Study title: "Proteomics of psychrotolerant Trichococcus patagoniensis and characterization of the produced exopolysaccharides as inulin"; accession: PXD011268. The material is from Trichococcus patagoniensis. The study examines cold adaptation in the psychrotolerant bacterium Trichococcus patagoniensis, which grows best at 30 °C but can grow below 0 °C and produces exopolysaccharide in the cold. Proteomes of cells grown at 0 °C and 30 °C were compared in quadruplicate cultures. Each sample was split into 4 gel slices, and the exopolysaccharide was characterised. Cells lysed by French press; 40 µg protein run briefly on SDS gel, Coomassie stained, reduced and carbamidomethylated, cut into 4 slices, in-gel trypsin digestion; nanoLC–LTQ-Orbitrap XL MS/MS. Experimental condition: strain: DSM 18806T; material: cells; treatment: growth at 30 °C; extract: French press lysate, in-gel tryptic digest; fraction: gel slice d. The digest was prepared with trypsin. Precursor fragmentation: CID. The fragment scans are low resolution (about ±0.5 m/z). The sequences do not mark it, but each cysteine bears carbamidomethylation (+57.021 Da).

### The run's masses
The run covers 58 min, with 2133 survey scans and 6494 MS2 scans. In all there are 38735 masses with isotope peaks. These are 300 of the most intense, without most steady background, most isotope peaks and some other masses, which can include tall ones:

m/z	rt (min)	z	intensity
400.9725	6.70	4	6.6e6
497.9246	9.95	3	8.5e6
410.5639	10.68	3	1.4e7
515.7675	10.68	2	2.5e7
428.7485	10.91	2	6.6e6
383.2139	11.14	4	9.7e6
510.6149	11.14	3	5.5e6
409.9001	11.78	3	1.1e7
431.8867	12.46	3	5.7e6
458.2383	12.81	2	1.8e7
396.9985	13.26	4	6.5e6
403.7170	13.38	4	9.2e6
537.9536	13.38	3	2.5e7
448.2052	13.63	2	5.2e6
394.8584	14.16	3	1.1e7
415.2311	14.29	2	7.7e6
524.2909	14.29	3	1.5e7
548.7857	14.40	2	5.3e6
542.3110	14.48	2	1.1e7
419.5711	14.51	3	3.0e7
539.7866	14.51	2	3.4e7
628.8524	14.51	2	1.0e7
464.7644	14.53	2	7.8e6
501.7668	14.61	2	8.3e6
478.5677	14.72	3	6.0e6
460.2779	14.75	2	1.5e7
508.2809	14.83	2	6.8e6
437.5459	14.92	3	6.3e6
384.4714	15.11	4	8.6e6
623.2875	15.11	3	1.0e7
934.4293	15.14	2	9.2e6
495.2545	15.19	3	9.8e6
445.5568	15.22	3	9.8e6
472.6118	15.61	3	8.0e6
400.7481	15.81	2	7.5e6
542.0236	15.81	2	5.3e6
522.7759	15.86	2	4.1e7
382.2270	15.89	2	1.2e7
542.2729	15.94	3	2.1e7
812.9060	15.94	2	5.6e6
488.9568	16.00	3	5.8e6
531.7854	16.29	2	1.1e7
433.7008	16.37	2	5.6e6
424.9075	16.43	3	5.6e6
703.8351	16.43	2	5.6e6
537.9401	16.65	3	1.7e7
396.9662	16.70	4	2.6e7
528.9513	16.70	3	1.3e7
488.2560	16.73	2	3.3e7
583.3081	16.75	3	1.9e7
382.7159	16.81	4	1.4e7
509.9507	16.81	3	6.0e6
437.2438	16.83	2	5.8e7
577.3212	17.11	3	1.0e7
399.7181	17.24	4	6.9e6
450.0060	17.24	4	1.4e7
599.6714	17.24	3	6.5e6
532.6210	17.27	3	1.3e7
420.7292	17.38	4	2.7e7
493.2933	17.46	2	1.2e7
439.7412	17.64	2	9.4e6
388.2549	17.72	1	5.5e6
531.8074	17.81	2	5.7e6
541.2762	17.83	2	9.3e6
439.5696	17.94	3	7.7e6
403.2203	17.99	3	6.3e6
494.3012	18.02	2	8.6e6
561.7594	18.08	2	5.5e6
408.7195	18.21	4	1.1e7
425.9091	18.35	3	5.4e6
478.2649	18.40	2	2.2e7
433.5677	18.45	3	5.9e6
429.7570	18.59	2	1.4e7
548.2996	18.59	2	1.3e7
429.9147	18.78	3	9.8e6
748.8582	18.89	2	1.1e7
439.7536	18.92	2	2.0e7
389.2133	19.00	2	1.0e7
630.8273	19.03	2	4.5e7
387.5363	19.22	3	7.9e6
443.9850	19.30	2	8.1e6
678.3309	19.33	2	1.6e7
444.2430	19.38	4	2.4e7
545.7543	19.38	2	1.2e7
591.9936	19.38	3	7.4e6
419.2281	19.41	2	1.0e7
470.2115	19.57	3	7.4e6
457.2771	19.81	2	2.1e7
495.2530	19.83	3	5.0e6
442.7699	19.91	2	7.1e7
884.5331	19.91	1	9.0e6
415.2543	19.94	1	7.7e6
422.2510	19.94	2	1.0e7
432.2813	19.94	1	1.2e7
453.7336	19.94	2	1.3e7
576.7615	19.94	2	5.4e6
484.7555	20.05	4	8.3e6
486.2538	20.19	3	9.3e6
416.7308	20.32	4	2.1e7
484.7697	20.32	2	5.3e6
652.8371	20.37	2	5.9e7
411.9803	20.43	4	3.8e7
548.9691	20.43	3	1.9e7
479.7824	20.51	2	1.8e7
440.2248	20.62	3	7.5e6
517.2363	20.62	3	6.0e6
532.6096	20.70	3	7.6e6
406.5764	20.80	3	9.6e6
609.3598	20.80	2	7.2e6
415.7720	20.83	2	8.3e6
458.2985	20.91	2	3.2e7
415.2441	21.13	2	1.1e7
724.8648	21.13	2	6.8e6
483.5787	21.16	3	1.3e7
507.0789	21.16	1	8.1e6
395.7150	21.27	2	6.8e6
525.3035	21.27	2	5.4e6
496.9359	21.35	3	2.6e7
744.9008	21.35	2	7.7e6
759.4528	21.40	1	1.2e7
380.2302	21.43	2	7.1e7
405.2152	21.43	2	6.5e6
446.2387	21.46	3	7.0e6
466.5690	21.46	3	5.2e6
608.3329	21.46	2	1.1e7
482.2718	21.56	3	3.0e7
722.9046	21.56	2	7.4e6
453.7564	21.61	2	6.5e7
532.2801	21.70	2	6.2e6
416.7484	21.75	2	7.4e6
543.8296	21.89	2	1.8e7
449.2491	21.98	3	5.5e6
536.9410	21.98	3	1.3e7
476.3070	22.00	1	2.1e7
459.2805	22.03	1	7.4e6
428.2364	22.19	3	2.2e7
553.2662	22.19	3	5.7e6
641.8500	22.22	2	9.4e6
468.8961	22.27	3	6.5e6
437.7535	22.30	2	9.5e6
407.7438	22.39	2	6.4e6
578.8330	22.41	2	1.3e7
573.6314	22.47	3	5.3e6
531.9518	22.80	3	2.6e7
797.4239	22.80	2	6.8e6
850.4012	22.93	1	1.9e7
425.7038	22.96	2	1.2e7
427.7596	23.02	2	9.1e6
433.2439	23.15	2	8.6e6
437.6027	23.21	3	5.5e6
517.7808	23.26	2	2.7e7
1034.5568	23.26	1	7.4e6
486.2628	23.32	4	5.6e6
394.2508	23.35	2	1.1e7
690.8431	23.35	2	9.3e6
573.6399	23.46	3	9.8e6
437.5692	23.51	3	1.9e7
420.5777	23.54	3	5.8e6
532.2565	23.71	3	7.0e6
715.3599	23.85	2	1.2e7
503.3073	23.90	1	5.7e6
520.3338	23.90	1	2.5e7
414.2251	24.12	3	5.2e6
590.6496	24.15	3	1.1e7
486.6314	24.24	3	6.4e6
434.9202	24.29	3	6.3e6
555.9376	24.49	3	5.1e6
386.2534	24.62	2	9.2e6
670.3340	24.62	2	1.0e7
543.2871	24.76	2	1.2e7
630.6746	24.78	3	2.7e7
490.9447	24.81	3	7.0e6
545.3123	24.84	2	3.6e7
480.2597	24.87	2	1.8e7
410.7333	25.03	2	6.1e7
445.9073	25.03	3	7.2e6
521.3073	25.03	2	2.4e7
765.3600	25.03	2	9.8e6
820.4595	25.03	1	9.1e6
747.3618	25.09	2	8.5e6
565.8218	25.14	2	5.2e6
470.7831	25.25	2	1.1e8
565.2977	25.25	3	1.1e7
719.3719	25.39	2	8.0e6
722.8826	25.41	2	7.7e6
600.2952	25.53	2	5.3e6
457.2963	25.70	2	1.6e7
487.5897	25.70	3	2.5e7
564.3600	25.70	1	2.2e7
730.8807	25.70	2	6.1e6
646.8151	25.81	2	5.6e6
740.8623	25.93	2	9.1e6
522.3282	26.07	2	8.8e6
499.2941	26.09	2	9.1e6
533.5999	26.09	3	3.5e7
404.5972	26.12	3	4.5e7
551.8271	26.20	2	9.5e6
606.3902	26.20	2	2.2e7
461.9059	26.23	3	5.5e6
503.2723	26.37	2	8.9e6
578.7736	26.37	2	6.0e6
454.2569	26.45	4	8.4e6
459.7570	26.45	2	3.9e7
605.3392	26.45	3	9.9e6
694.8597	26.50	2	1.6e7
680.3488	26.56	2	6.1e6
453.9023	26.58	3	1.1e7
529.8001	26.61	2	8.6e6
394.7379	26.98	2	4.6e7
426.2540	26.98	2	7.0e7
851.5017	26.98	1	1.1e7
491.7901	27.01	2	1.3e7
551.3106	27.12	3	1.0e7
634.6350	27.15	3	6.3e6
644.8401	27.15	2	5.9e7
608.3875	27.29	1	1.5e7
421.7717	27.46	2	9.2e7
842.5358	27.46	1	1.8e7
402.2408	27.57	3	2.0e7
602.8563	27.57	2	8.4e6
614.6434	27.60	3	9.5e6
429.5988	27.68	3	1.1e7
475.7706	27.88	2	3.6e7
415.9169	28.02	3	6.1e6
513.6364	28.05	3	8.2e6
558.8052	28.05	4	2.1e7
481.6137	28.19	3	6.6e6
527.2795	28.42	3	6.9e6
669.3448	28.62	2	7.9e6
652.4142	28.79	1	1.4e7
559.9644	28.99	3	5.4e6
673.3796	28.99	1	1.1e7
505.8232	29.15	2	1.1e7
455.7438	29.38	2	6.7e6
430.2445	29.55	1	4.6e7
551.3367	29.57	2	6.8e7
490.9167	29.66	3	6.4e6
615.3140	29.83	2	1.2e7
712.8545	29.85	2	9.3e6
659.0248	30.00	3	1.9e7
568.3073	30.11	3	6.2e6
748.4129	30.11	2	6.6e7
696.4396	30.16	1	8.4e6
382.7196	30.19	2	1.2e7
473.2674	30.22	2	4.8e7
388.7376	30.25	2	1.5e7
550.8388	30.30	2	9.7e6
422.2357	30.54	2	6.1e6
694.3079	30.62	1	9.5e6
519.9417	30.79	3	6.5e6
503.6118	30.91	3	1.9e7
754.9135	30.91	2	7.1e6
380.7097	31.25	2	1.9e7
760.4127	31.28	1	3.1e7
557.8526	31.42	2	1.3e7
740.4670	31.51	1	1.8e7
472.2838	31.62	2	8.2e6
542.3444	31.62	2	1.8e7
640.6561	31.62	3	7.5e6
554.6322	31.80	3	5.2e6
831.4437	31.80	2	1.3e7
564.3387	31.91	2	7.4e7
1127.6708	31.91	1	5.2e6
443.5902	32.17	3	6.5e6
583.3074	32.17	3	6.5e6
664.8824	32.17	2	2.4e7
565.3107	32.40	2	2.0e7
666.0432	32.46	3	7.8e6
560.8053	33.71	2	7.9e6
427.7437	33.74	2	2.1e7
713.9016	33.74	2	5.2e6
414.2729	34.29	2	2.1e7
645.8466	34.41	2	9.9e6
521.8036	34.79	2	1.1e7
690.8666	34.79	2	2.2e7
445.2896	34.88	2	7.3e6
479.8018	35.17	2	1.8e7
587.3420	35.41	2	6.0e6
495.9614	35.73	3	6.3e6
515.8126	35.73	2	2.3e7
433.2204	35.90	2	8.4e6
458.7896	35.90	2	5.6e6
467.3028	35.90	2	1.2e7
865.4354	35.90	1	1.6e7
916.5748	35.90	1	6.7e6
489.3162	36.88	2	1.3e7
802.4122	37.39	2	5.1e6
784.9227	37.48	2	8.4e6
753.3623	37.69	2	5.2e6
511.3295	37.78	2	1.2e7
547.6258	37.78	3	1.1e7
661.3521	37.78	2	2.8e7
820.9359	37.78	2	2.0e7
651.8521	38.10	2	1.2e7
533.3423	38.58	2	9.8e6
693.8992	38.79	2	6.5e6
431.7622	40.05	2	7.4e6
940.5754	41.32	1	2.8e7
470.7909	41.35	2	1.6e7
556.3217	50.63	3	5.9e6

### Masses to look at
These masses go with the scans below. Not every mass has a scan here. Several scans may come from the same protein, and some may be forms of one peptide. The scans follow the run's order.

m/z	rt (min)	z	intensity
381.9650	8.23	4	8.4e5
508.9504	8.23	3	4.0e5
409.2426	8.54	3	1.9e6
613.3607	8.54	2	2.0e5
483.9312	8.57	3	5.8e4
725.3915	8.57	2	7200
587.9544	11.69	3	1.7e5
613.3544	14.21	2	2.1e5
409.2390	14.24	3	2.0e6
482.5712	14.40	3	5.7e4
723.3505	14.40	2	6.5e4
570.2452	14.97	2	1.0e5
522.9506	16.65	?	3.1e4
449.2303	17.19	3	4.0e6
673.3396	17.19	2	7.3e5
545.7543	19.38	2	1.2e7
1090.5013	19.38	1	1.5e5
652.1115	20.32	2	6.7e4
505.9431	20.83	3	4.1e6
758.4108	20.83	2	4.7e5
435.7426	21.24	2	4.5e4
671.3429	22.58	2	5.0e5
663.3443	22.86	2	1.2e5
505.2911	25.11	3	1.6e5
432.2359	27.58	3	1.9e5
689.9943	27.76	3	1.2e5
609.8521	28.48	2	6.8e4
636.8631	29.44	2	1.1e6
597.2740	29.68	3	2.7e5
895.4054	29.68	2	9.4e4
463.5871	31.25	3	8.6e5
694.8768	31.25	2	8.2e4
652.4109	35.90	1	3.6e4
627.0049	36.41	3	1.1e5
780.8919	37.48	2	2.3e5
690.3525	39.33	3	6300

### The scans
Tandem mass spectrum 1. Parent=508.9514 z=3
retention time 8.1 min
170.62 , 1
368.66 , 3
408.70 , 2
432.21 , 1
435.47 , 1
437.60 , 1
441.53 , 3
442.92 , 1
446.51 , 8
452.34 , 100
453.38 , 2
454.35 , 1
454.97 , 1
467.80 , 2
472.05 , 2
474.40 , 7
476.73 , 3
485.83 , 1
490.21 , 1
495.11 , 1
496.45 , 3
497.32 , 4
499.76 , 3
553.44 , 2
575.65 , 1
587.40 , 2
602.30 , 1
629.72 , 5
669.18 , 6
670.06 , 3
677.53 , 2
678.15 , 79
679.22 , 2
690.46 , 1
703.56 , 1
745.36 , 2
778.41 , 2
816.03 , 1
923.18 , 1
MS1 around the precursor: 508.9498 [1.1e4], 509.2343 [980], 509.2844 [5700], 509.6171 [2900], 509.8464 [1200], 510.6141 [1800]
Peptide: GLPVRGQNTKNNAR [probable, 90%]
Fragment annotation: y4 at 474.40 | y11++ at 629.72 | y12++ +P at 678.15 | y12+++ at 452.34

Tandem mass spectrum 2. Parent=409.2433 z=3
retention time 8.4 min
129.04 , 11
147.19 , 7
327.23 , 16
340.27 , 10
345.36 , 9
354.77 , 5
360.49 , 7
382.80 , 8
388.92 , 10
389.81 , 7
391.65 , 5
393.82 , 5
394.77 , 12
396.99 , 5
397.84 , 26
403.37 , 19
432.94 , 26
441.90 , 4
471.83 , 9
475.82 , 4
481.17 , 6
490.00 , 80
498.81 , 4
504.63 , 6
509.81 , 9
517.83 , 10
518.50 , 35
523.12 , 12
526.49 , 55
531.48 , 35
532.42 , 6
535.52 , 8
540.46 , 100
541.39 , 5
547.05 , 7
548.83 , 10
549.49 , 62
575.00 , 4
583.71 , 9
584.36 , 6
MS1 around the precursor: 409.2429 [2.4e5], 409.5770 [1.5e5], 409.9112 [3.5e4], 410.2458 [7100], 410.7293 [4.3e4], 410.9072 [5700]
Peptide: RGLPVRGQNTK [secure, 99%]
Fragment annotation: y4 at 490.00 | y5 +G at 547.05 | y10++ at 535.52 | b3 +RGL at 327.23 | b5 +PV at 523.12 | b6++ +R at 340.27 | b8++ +GQ at 432.94 | b10++ +NT at 540.46 | a1 or y1-H2O at 129.04 | precursor-H2O+++ at 403.37

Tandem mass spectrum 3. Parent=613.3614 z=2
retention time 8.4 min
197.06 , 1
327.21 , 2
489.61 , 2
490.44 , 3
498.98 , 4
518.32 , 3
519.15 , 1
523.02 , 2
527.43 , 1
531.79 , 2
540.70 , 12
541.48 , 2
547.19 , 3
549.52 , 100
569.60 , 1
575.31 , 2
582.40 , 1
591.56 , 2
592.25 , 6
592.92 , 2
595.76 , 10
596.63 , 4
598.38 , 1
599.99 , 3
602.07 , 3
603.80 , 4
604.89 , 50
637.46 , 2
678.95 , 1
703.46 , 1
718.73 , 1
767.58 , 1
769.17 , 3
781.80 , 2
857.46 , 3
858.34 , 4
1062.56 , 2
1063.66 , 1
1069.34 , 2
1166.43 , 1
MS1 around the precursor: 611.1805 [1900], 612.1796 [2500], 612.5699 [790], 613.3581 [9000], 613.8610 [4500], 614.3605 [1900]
The same neutral mass as scan 2, at another charge and at about the same time. Shared peaks include scan 2's b5, b10++ and y5.
Peptide: RGLPVRGQNTK [secure, 99%]
Fragment annotation: y5 at 547.19 | y10 at 1069.34 | b5 at 523.02 | b10++ at 540.70

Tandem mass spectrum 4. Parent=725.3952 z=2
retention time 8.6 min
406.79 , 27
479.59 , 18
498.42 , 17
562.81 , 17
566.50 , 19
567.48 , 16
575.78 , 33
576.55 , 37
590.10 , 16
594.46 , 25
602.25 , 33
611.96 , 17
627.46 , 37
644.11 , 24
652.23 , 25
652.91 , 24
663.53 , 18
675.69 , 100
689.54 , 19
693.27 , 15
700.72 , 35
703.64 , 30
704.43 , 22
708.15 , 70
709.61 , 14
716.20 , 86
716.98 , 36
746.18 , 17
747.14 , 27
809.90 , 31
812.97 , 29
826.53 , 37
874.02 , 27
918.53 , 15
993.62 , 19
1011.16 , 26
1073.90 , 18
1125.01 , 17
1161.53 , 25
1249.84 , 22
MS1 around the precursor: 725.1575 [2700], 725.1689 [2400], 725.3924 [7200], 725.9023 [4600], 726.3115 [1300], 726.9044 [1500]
Peptide: VPELHKNNTGAAAK [secure, 99%]
Fragment annotation: y8 at 746.18 | y11++ +LHK at 562.81 | y12++ +E at 627.46 | y13++ +P at 675.69 | b5 at 576.55 | b11 at 1161.53 | b13++ +AA at 652.23 | precursor-H2O++ at 716.20

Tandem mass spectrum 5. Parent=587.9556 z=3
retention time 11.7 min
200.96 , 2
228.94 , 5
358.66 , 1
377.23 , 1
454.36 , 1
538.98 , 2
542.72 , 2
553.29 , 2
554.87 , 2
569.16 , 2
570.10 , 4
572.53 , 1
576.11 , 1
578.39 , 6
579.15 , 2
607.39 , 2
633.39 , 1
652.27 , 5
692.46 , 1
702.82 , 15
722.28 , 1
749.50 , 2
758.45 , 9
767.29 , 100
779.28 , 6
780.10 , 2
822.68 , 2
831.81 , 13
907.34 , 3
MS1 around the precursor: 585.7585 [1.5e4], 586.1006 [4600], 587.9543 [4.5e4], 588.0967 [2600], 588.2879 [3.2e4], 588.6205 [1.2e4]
Peptide: no peptide assigned

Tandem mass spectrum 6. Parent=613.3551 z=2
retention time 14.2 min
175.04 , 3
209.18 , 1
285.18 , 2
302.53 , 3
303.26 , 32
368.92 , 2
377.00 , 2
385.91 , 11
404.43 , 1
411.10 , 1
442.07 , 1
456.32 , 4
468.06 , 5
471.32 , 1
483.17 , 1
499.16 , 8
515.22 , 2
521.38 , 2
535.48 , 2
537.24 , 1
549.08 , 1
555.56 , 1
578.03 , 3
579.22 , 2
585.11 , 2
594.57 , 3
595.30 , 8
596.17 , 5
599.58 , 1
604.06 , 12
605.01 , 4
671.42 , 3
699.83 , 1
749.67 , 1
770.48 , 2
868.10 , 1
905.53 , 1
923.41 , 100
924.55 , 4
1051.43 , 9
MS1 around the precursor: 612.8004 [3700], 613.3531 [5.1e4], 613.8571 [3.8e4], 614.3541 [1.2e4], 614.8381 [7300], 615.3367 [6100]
Peptide: IAGVDVPRDKR [secure, 99%]
Fragment annotation: y1 +R at 175.04 | y2 +K at 303.26 | y5 +PRD at 671.42 | y6++ +V at 385.91 | y9++ +GVD at 521.38 | b5 at 456.32 | b9 at 923.41 | b10 +K at 1051.43 | y2-H2O at 285.18 | precursor-H2O++ at 604.06 | b9 iso1 at 924.55

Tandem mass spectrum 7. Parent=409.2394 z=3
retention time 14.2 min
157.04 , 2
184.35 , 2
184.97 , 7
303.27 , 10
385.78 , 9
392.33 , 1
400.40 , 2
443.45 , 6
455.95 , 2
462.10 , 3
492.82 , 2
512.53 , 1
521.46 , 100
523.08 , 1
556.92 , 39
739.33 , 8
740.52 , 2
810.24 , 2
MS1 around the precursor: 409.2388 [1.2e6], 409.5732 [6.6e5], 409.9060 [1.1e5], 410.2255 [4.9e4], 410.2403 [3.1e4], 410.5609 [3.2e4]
Same neutral mass as scan 6, in a different charge state and at about the same time. The peaks in common include scan 6's b5, y2, y6++ and y9++.
Peptide: IAGVDVPRDKR [secure, 99%]
Fragment annotation: y2 +KR at 303.27 | y6++ at 385.78 | y7++ +D at 443.45 | y9++ +GV at 521.46 | y10++ +A at 556.92 | b2 +IA at 184.97 | b5 +GVD at 455.95 | b9++ at 462.10

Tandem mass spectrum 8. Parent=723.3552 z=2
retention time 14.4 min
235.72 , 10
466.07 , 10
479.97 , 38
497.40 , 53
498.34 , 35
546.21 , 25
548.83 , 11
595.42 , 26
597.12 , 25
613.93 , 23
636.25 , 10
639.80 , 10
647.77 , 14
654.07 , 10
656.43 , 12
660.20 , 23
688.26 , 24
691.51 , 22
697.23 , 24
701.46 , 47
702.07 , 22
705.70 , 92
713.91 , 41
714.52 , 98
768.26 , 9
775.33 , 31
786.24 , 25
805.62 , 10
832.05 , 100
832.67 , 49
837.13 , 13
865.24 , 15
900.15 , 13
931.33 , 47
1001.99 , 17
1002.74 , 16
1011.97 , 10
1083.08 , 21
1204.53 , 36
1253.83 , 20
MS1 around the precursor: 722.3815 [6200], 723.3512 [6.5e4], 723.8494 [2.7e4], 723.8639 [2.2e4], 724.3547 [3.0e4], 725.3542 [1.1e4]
Peptide: QITTAVGDGGEAGNR [secure, 99%]
Fragment annotation: y5 at 546.21 | y7 +GG at 660.20 | y8 +D at 775.33 | y9 +G at 832.05 | y10 +V at 931.33 | y10++ at 466.07 | y13 +TTA at 1204.53 | b8 at 786.24 | b10 +GG at 900.15 | b6-NH3 at 597.12 | b8-H2O at 768.26 | precursor-H2O++ at 714.52

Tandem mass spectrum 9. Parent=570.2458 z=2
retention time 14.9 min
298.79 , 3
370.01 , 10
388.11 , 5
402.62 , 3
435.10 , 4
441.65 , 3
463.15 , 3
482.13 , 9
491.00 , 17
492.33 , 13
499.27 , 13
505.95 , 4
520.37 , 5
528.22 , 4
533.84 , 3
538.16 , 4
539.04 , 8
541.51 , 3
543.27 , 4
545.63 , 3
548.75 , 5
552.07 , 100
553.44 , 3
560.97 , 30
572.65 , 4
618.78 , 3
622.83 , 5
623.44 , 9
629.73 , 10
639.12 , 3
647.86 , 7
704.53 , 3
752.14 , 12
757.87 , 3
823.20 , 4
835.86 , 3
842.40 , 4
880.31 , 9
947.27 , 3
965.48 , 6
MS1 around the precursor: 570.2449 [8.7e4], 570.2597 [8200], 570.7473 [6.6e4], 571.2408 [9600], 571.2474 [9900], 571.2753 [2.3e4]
Peptide: GTTGAEMGMER [secure, 99%]
Fragment annotation: y3 +MER at 435.10 | y4 +G at 492.33 | y5 +M at 623.44 | y6 +E at 752.14 | y7 +A at 823.20 | y8 +G at 880.31 | y9++ +T at 491.00 | b5 at 388.11 | b10 at 965.48 | y9-H2O++ at 482.13 | b5-H2O at 370.01 | b6-H2O at 499.27 | b10-H2O at 947.27 | precursor-H2O++ at 560.97

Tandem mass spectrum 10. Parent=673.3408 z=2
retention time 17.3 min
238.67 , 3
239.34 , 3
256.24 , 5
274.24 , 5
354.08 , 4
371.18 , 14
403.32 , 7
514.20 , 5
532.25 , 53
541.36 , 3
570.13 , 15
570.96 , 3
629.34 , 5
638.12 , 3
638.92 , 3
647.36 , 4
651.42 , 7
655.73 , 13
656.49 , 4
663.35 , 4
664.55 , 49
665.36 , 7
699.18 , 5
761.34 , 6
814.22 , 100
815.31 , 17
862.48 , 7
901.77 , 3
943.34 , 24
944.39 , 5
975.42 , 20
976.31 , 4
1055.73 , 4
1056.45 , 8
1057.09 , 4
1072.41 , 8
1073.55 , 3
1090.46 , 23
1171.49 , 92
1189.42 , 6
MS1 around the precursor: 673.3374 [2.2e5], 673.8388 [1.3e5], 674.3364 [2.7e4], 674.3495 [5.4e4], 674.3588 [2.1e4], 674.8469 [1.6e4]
Peptide: VRDLTNDELDR [secure, 99%]
Fragment annotation: y3 +LDR at 403.32 | y4 +E at 532.25 | y5 +D at 647.36 | y6 +N at 761.34 | y7 +T at 862.48 | y8 +L at 975.42 | y9 +D at 1090.46 | b2 +VR at 256.24 | b3 +D at 371.18 | b7 at 814.22 | b8 +E at 943.34 | b9 +L at 1056.45 | b10 +D at 1171.49 | y4-H2O at 514.20 | y5-H2O at 629.34 | y9-H2O at 1072.41 | b3-NH3 at 354.08 | precursor-H2O++ at 664.55 | b7 iso1 at 815.31 | b8 iso1 at 944.39 | y8 iso1 at 976.31 | y9-H2O iso1 at 1073.55

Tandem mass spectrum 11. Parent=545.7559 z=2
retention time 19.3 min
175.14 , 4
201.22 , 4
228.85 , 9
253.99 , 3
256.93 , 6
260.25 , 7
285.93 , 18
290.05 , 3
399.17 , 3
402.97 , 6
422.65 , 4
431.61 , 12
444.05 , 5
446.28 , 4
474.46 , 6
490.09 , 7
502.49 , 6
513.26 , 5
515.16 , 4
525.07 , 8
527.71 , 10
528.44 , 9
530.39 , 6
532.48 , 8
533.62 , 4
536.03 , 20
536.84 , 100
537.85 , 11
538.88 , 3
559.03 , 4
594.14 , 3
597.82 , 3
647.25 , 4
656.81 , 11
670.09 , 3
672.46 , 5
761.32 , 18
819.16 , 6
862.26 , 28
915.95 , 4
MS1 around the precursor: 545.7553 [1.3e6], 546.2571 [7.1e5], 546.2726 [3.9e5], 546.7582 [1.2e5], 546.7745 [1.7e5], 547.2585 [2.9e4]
Compared with scan 10, the neutral mass is about 255.17 Da lighter. Shared peaks include scan 10's y3, y5, y6 and y7. Moved by the same mass: that scan's b7 to 559.03 (b5 here).
Peptide: DLTNDELDR [secure, 99%]
Fragment annotation: y1 +R at 175.14 | y2 +D at 290.05 | y3 +L at 402.97 | y5 +DE at 647.25 | y6 +N at 761.32 | y7 +T at 862.26 | y7++ at 431.61 | b2 +DL at 228.85 | b4 +TN at 444.05 | b5 +D at 559.03 | y4-NH3 at 515.16 | b6-H2O at 670.09 | precursor-H2O++ at 536.84

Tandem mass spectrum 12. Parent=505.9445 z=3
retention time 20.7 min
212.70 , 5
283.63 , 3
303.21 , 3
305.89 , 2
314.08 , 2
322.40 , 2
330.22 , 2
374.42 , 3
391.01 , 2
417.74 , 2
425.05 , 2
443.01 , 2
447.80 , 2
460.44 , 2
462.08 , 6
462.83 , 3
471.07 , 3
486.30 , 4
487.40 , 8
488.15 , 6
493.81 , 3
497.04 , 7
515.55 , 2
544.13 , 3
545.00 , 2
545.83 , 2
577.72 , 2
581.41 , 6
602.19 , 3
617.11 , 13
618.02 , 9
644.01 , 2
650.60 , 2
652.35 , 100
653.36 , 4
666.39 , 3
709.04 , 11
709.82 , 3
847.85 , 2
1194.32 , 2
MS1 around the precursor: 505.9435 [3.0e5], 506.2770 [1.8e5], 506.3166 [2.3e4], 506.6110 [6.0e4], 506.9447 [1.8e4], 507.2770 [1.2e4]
Peptide: VLAAAEVSEDTRVR [probable, 90%]
Fragment annotation: y9++ at 545.83 | y10++ +A at 581.41 | y11++ +A at 617.11 | y12++ +A at 652.35 | y13++ +L at 709.04

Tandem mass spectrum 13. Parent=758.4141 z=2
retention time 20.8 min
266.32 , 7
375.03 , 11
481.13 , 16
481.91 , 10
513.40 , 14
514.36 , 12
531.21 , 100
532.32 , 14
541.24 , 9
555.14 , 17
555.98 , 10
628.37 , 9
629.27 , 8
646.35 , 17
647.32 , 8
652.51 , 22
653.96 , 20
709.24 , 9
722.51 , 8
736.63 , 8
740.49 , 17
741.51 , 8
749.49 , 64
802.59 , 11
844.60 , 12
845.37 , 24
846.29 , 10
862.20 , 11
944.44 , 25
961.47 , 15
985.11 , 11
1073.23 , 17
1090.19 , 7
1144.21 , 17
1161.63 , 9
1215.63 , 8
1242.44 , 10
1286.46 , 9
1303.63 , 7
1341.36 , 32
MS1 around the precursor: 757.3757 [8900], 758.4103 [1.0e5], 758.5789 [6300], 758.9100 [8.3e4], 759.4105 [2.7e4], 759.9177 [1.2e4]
Peptide: VLAAAEVSEDTRVR [secure, 99%]
Fragment annotation: y4 at 531.21 | y5 +D at 646.35 | y7 +SE at 862.20 | y8 +V at 961.47 | y8++ at 481.13 | y9 +E at 1090.19 | y10 +A at 1161.63 | y12 +AA at 1303.63 | y12++ at 652.51 | b6 at 555.14 | b7 +V at 653.96 | b10 +SED at 985.11 | b12 +TR at 1242.44 | b13 +V at 1341.36 | y11-NH3 at 1215.63 | y12-NH3 at 1286.46 | precursor-H2O++ at 749.49 | y4 iso1 at 532.32 | y5 iso1 at 647.32

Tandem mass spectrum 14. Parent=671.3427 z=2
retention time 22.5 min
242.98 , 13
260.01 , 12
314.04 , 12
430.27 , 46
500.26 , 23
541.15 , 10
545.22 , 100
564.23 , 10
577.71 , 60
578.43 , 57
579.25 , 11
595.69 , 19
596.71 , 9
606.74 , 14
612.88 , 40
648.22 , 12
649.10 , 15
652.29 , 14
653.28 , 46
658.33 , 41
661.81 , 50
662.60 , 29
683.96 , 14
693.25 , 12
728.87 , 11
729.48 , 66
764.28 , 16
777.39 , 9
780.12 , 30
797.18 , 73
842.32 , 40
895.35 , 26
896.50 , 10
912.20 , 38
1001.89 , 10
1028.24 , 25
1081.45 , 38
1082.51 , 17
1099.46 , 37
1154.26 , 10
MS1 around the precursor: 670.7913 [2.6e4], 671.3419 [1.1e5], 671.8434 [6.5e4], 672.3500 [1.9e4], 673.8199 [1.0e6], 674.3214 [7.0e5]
Peptide: NQAGEIAIDPTGR [secure, 99%]
Fragment annotation: y4 at 430.27 | y5 +D at 545.22 | y6 +I at 658.33 | y7 +A at 729.48 | y8 +I at 842.32 | y10 +GE at 1028.24 | y11 +A at 1099.46 | b2 +NQ at 242.98 | b3 +A at 314.04 | b5 +GE at 500.26 | b8 +IAI at 797.18 | b9 +D at 912.20 | b9-NH3 at 895.35 | b9-NH3 iso1 at 896.50

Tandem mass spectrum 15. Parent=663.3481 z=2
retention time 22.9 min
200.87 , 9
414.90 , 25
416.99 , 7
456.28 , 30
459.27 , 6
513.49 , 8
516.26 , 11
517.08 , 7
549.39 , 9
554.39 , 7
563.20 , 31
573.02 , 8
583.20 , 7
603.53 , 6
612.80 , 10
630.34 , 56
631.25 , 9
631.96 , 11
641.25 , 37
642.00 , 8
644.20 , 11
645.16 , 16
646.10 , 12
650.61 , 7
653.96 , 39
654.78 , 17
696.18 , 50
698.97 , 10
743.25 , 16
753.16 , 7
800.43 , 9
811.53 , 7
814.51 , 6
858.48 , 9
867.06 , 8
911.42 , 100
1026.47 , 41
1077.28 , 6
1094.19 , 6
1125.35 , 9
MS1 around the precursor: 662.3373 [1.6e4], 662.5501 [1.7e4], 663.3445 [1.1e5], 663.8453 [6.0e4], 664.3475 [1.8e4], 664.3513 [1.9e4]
Peptide: AEVDPALGNGGLGR [secure, 99%]
Fragment annotation: y5 at 459.27 | y6 +N at 573.02 | y7 +G at 630.34 | y8 +L at 743.25 | y9 +A at 814.51 | y10 +P at 911.42 | y10++ at 456.28 | y11 +D at 1026.47 | y11++ at 513.49 | y12 +V at 1125.35 | y12++ at 563.20 | b2 +AE at 200.87 | b4 +VD at 414.90 | b6 +PA at 583.20 | b7 +L at 696.18 | b8 +G at 753.16 | b9 +N at 867.06 | b12 +GGL at 1094.19 | y12-H2O++ at 554.39 | b12-NH3 at 1077.28 | precursor-H2O++ at 653.96 | y7 iso1 at 631.25

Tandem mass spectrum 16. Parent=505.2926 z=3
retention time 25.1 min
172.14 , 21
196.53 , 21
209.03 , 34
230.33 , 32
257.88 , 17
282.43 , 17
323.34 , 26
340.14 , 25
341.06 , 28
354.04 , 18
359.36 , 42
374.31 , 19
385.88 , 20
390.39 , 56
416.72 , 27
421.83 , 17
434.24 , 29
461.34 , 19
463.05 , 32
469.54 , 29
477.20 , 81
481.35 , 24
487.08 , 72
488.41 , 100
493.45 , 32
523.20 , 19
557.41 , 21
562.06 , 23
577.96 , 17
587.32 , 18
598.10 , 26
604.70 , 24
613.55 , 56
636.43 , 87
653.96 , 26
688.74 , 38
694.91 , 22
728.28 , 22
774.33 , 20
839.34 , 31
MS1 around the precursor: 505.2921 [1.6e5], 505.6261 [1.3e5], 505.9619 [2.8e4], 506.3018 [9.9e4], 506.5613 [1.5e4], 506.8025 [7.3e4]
Peptide: unknown

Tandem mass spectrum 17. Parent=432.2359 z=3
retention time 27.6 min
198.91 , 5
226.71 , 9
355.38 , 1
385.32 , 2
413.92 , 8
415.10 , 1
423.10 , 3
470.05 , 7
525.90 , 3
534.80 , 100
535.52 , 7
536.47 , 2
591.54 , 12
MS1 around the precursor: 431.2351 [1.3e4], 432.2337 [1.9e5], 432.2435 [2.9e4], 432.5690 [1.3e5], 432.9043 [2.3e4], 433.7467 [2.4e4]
Peptide: LIEIGSYRGMR [secure, 99%]
Fragment annotation: y7++ at 413.92 | y8++ +I at 470.05 | y9++ +E at 534.80 | y10++ +I at 591.54 | y9-H2O++ at 525.90

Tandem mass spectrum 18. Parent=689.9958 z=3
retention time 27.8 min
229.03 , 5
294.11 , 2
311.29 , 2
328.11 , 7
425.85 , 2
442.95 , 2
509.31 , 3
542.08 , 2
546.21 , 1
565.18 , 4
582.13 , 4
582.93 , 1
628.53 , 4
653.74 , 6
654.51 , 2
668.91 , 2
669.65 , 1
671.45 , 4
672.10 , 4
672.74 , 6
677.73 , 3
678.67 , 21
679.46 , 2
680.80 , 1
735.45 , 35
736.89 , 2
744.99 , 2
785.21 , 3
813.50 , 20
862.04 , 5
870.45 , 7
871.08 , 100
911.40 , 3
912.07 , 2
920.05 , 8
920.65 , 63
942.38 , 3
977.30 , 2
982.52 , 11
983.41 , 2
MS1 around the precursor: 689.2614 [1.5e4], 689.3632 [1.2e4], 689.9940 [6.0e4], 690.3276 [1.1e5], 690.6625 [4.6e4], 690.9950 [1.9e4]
Peptide: NNVDGVYSSDPMKDLNATK [secure, 99%]
Fragment annotation: y9++ at 509.31 | y12++ +SSD at 653.74 | y13++ +Y at 735.45 | y15++ +GV at 813.50 | y16++ +D at 871.08 | y18++ +NV at 977.30 | b2 +NN at 229.03 | b3 +V at 328.11 | y16-H2O++ at 862.04 | b6-NH3 at 582.13 | y17++ or y8 at 920.05 | b6-NH3 iso1 at 582.93

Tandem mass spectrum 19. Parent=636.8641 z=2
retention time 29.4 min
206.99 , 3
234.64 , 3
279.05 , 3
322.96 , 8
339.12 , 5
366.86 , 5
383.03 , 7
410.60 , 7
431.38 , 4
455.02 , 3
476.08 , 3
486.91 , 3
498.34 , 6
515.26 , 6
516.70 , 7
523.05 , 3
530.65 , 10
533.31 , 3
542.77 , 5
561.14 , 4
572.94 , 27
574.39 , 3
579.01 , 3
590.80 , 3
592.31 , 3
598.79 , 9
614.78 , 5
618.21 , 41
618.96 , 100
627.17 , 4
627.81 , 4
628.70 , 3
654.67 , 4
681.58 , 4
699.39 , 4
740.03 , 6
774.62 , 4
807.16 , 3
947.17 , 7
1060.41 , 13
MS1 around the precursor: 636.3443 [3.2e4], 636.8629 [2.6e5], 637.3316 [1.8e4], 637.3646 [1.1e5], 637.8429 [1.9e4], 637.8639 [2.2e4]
Peptide: VILGEDIGTTVR [secure, 99%]
Fragment annotation: y4 at 476.08 | y5 +G at 533.31 | y9 at 947.17 | y10 +L at 1060.41 | y10++ at 530.65 | b4 at 383.03 | b6 +ED at 627.17 | y5-H2O at 515.26 | precursor-H2O++ at 627.81

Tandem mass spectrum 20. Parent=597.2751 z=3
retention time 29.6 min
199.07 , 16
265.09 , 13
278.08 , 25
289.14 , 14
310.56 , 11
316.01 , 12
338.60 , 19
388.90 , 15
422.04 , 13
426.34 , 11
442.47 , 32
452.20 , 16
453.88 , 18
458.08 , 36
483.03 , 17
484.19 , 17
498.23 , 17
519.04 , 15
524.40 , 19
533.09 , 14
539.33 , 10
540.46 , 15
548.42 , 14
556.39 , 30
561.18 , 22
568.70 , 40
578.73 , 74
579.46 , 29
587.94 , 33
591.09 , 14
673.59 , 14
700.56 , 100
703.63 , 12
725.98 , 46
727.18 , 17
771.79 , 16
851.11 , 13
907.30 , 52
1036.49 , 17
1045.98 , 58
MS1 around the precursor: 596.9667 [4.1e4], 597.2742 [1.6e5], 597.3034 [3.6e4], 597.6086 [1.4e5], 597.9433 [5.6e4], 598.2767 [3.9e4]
Peptide: AYM(ox)QEDEYLQLTNR [uncertain, 50%] / none of these [uncertain, 50%]
Fragment annotation: y2 +NR at 289.14 | y5++ +QLT at 316.01 | y7 +YL at 907.30 | y8 +E at 1036.49 | y8++ at 519.04 | b7++ at 442.47 | b11++ at 700.56 | precursor-H2O+++ at 591.09

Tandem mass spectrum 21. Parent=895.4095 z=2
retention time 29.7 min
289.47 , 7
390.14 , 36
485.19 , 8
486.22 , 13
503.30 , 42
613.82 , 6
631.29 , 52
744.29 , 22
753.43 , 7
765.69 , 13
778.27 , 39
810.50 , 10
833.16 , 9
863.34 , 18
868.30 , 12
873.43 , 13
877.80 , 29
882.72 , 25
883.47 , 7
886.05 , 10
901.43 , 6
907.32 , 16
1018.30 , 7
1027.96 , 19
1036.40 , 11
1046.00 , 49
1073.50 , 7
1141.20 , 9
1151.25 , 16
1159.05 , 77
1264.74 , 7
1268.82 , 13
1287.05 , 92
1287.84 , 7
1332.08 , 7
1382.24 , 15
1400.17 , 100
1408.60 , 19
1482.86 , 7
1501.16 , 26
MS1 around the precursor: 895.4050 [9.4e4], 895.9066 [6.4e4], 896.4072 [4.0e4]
Peptide: AYM(ox)QEDEYLQLTNR [secure, 99%]
Fragment annotation: y3 +TNR at 390.14 | y4 +L at 503.30 | y5 +Q at 631.29 | y6 +L at 744.29 | y7 +Y at 907.32 | y8 +E at 1036.40 | y9 +D at 1151.25 | y11 +QE at 1408.60 | y12++ +M(ox) at 778.27 | b8 at 1046.00 | b9 +L at 1159.05 | b11 +QL at 1400.17 | y4-H2O at 485.19 | y4-NH3 at 486.22 | b9-H2O at 1141.20 | b11-H2O at 1382.24 | precursor-H2O++ at 886.05

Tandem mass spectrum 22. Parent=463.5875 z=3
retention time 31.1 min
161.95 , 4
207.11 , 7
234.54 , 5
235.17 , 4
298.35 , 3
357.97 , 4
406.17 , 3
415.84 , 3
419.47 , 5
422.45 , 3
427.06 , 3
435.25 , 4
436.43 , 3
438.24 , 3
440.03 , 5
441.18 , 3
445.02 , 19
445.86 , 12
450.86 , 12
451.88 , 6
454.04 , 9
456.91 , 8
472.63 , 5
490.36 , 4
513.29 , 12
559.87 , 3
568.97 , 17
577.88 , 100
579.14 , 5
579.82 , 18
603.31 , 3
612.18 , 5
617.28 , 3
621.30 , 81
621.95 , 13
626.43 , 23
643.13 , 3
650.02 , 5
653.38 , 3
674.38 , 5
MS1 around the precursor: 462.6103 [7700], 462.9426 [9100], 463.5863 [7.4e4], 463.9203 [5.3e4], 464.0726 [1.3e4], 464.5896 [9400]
Peptide: FSELTHLDVISK [secure, 99%]
Fragment annotation: y6 at 674.38 | y8++ +TH at 456.91 | y9++ +L at 513.29 | y10++ +E at 577.88 | y11++ +S at 621.30 | b2 +FS at 235.17 | y10-H2O++ at 568.97 | a2 at 207.11

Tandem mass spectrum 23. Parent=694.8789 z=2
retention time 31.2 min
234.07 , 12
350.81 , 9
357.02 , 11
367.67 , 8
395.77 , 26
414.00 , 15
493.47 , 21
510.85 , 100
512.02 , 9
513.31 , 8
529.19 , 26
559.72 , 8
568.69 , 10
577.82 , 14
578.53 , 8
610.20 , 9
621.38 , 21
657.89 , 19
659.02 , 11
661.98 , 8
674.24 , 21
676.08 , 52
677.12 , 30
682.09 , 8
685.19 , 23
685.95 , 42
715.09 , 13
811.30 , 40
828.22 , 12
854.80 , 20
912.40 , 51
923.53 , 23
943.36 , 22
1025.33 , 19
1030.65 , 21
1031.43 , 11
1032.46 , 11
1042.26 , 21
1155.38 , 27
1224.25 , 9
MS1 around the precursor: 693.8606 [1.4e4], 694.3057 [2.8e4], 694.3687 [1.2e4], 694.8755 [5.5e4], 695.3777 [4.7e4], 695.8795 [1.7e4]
The same neutral mass as scan 22, at another charge and at about the same time. The peaks in common include that scan's y6, y9++ and y11++.
Peptide: FSELTHLDVISK [secure, 99%]
Fragment annotation: y2 +SK at 234.07 | y6 at 674.24 | y7 +H at 811.30 | y8 +T at 912.40 | y9 +L at 1025.33 | y9++ at 513.31 | y11++ +SE at 621.38 | b6 at 715.09 | b7 +L at 828.22 | b8 +D at 943.36 | b9 +V at 1042.26 | b10 +I at 1155.38 | y10++ or b5 at 577.82 | precursor-H2O++ at 685.95

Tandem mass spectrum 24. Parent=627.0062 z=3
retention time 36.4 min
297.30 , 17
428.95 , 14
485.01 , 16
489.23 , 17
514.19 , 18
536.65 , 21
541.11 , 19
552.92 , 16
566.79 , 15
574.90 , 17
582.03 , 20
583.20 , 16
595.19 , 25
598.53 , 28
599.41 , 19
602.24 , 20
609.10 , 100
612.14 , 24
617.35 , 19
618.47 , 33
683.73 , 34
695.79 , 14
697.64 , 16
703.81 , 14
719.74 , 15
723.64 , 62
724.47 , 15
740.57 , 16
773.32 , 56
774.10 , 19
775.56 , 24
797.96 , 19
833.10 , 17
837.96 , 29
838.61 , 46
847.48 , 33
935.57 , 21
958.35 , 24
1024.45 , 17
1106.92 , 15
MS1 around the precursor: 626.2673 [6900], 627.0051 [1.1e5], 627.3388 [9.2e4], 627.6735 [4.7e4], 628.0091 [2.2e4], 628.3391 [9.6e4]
Peptide: GFEVISGYADKNIQLPK [probable, 90%]
Fragment annotation: y5 at 598.53 | y9++ at 514.19 | y10++ +Y at 595.19 | y13++ +ISG at 723.64 | y14++ +V at 773.32 | y15++ +E at 837.96

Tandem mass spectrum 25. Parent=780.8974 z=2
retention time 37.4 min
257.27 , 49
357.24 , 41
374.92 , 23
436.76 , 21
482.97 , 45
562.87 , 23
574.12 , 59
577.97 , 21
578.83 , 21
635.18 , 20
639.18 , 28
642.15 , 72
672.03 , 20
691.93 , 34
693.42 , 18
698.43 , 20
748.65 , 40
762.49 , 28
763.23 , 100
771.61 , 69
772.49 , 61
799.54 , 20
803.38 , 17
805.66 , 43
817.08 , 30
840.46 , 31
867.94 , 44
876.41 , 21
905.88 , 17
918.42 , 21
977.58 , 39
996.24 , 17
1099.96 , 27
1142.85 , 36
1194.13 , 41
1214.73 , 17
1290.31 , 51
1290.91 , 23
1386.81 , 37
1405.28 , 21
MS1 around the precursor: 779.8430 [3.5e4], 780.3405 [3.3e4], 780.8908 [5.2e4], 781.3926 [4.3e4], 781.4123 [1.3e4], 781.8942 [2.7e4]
Peptide: no reliable match

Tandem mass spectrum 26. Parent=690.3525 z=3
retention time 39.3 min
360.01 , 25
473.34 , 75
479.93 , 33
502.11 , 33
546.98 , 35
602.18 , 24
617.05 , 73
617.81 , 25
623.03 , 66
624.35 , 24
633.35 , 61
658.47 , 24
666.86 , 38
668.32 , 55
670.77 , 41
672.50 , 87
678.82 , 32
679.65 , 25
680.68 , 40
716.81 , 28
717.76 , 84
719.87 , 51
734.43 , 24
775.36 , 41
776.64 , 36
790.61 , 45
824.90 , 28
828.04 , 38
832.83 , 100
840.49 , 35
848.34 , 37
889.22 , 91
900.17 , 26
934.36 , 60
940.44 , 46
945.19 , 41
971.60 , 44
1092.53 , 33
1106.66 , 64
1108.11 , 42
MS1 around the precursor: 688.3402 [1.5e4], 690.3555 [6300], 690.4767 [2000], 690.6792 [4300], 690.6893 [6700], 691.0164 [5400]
Peptide: QYIDDVKDFPEQGIVFR [secure, 99%]
Fragment annotation: y6++ at 360.01 | y7 +E at 848.34 | y8++ +P at 473.34 | y9 +F at 1092.53 | y9++ at 546.98 | y11++ +KD at 668.32 | y12++ +V at 717.76 | y13++ +D at 775.36 | y14++ +D at 832.83 | y15++ +I at 889.22 | b6 at 734.43 | b14++ at 824.90 | b10-H2O++ at 602.18

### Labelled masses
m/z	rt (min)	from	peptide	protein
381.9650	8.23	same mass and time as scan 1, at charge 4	GLPVRGQNTKNNAR	rpsM
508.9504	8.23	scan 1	GLPVRGQNTKNNAR	rpsM
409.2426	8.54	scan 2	RGLPVRGQNTK	rpsM
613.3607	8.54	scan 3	RGLPVRGQNTK	rpsM
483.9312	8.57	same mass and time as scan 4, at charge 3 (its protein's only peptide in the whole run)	VPELHKNNTGAAAK	Glycine zipper family protein (A0A2T5IMX6) (rests on one peptide)
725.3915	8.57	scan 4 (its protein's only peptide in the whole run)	VPELHKNNTGAAAK	Glycine zipper family protein (A0A2T5IMX6) (rests on one peptide)
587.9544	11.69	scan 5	no label	-
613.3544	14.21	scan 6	IAGVDVPRDKR	rpsM
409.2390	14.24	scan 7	IAGVDVPRDKR	rpsM
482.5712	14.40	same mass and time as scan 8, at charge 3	QITTAVGDGGEAGNR	Thioredoxin reductase (A0A2T5IMF8)
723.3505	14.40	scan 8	QITTAVGDGGEAGNR	Thioredoxin reductase (A0A2T5IMF8)
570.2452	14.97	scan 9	GTTGAEMGMER	pyrH
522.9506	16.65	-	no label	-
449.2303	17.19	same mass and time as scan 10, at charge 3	VRDLTNDELDR	rpsM
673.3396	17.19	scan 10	VRDLTNDELDR	rpsM
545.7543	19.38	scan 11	DLTNDELDR	rpsM
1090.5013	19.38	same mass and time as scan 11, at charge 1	DLTNDELDR	rpsM
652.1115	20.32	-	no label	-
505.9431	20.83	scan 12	VLAAAEVSEDTRVR	rpsM
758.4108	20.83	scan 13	VLAAAEVSEDTRVR	rpsM
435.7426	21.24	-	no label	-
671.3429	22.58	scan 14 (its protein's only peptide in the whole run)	NQAGEIAIDPTGR	YlxR domain-containing protein (A0A2T5IKA5) (rests on one peptide)
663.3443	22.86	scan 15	AEVDPALGNGGLGR	Alpha-1,4 glucan phosphorylase (A0A2T5IN29)
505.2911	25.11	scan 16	no label	-
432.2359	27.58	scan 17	LIEIGSYRGMR	rpsM
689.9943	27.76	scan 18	NNVDGVYSSDPMKDLNATK	pyrH
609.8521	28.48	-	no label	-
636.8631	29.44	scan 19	VILGEDIGTTVR	pyrH
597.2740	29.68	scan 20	AYM(ox)QEDEYLQLTNR (uncertain)	dUTP diphosphatase (A0A2T5IJL1), if the peptide is right
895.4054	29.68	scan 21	AYM(ox)QEDEYLQLTNR	dUTP diphosphatase (A0A2T5IJL1)
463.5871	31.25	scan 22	FSELTHLDVISK	pyrH
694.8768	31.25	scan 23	FSELTHLDVISK	pyrH
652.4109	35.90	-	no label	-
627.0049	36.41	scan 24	GFEVISGYADKNIQLPK	dUTP diphosphatase (A0A2T5IJL1)
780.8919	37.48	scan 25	no label	-
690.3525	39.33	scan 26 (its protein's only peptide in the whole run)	QYIDDVKDFPEQGIVFR	apt (rests on one peptide)

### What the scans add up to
- Scans 1, 2, 3, 6, 7, 10, 11, 12, 13 and 17: 7 peptides of Small ribosomal subunit protein uS13 (rpsM, A0A2T5IP93). These scans cover residues 4-14, 33-55, 80-90 and 93-107 of its 121 residues.
- Scans 9, 18, 19, 22 and 23: 4 peptides of Uridylate kinase (pyrH, A0A2T5IKA7). These scans cover residues 60-70, 163-193 and 227-238 of its 240 residues.
- Scans 21 and 24: 2 peptides of dUTP diphosphatase (C8U37_11174, A0A2T5IJL1). These scans cover residues 5-21 and 87-100 of its 183 residues. Scan 20 may belong here too.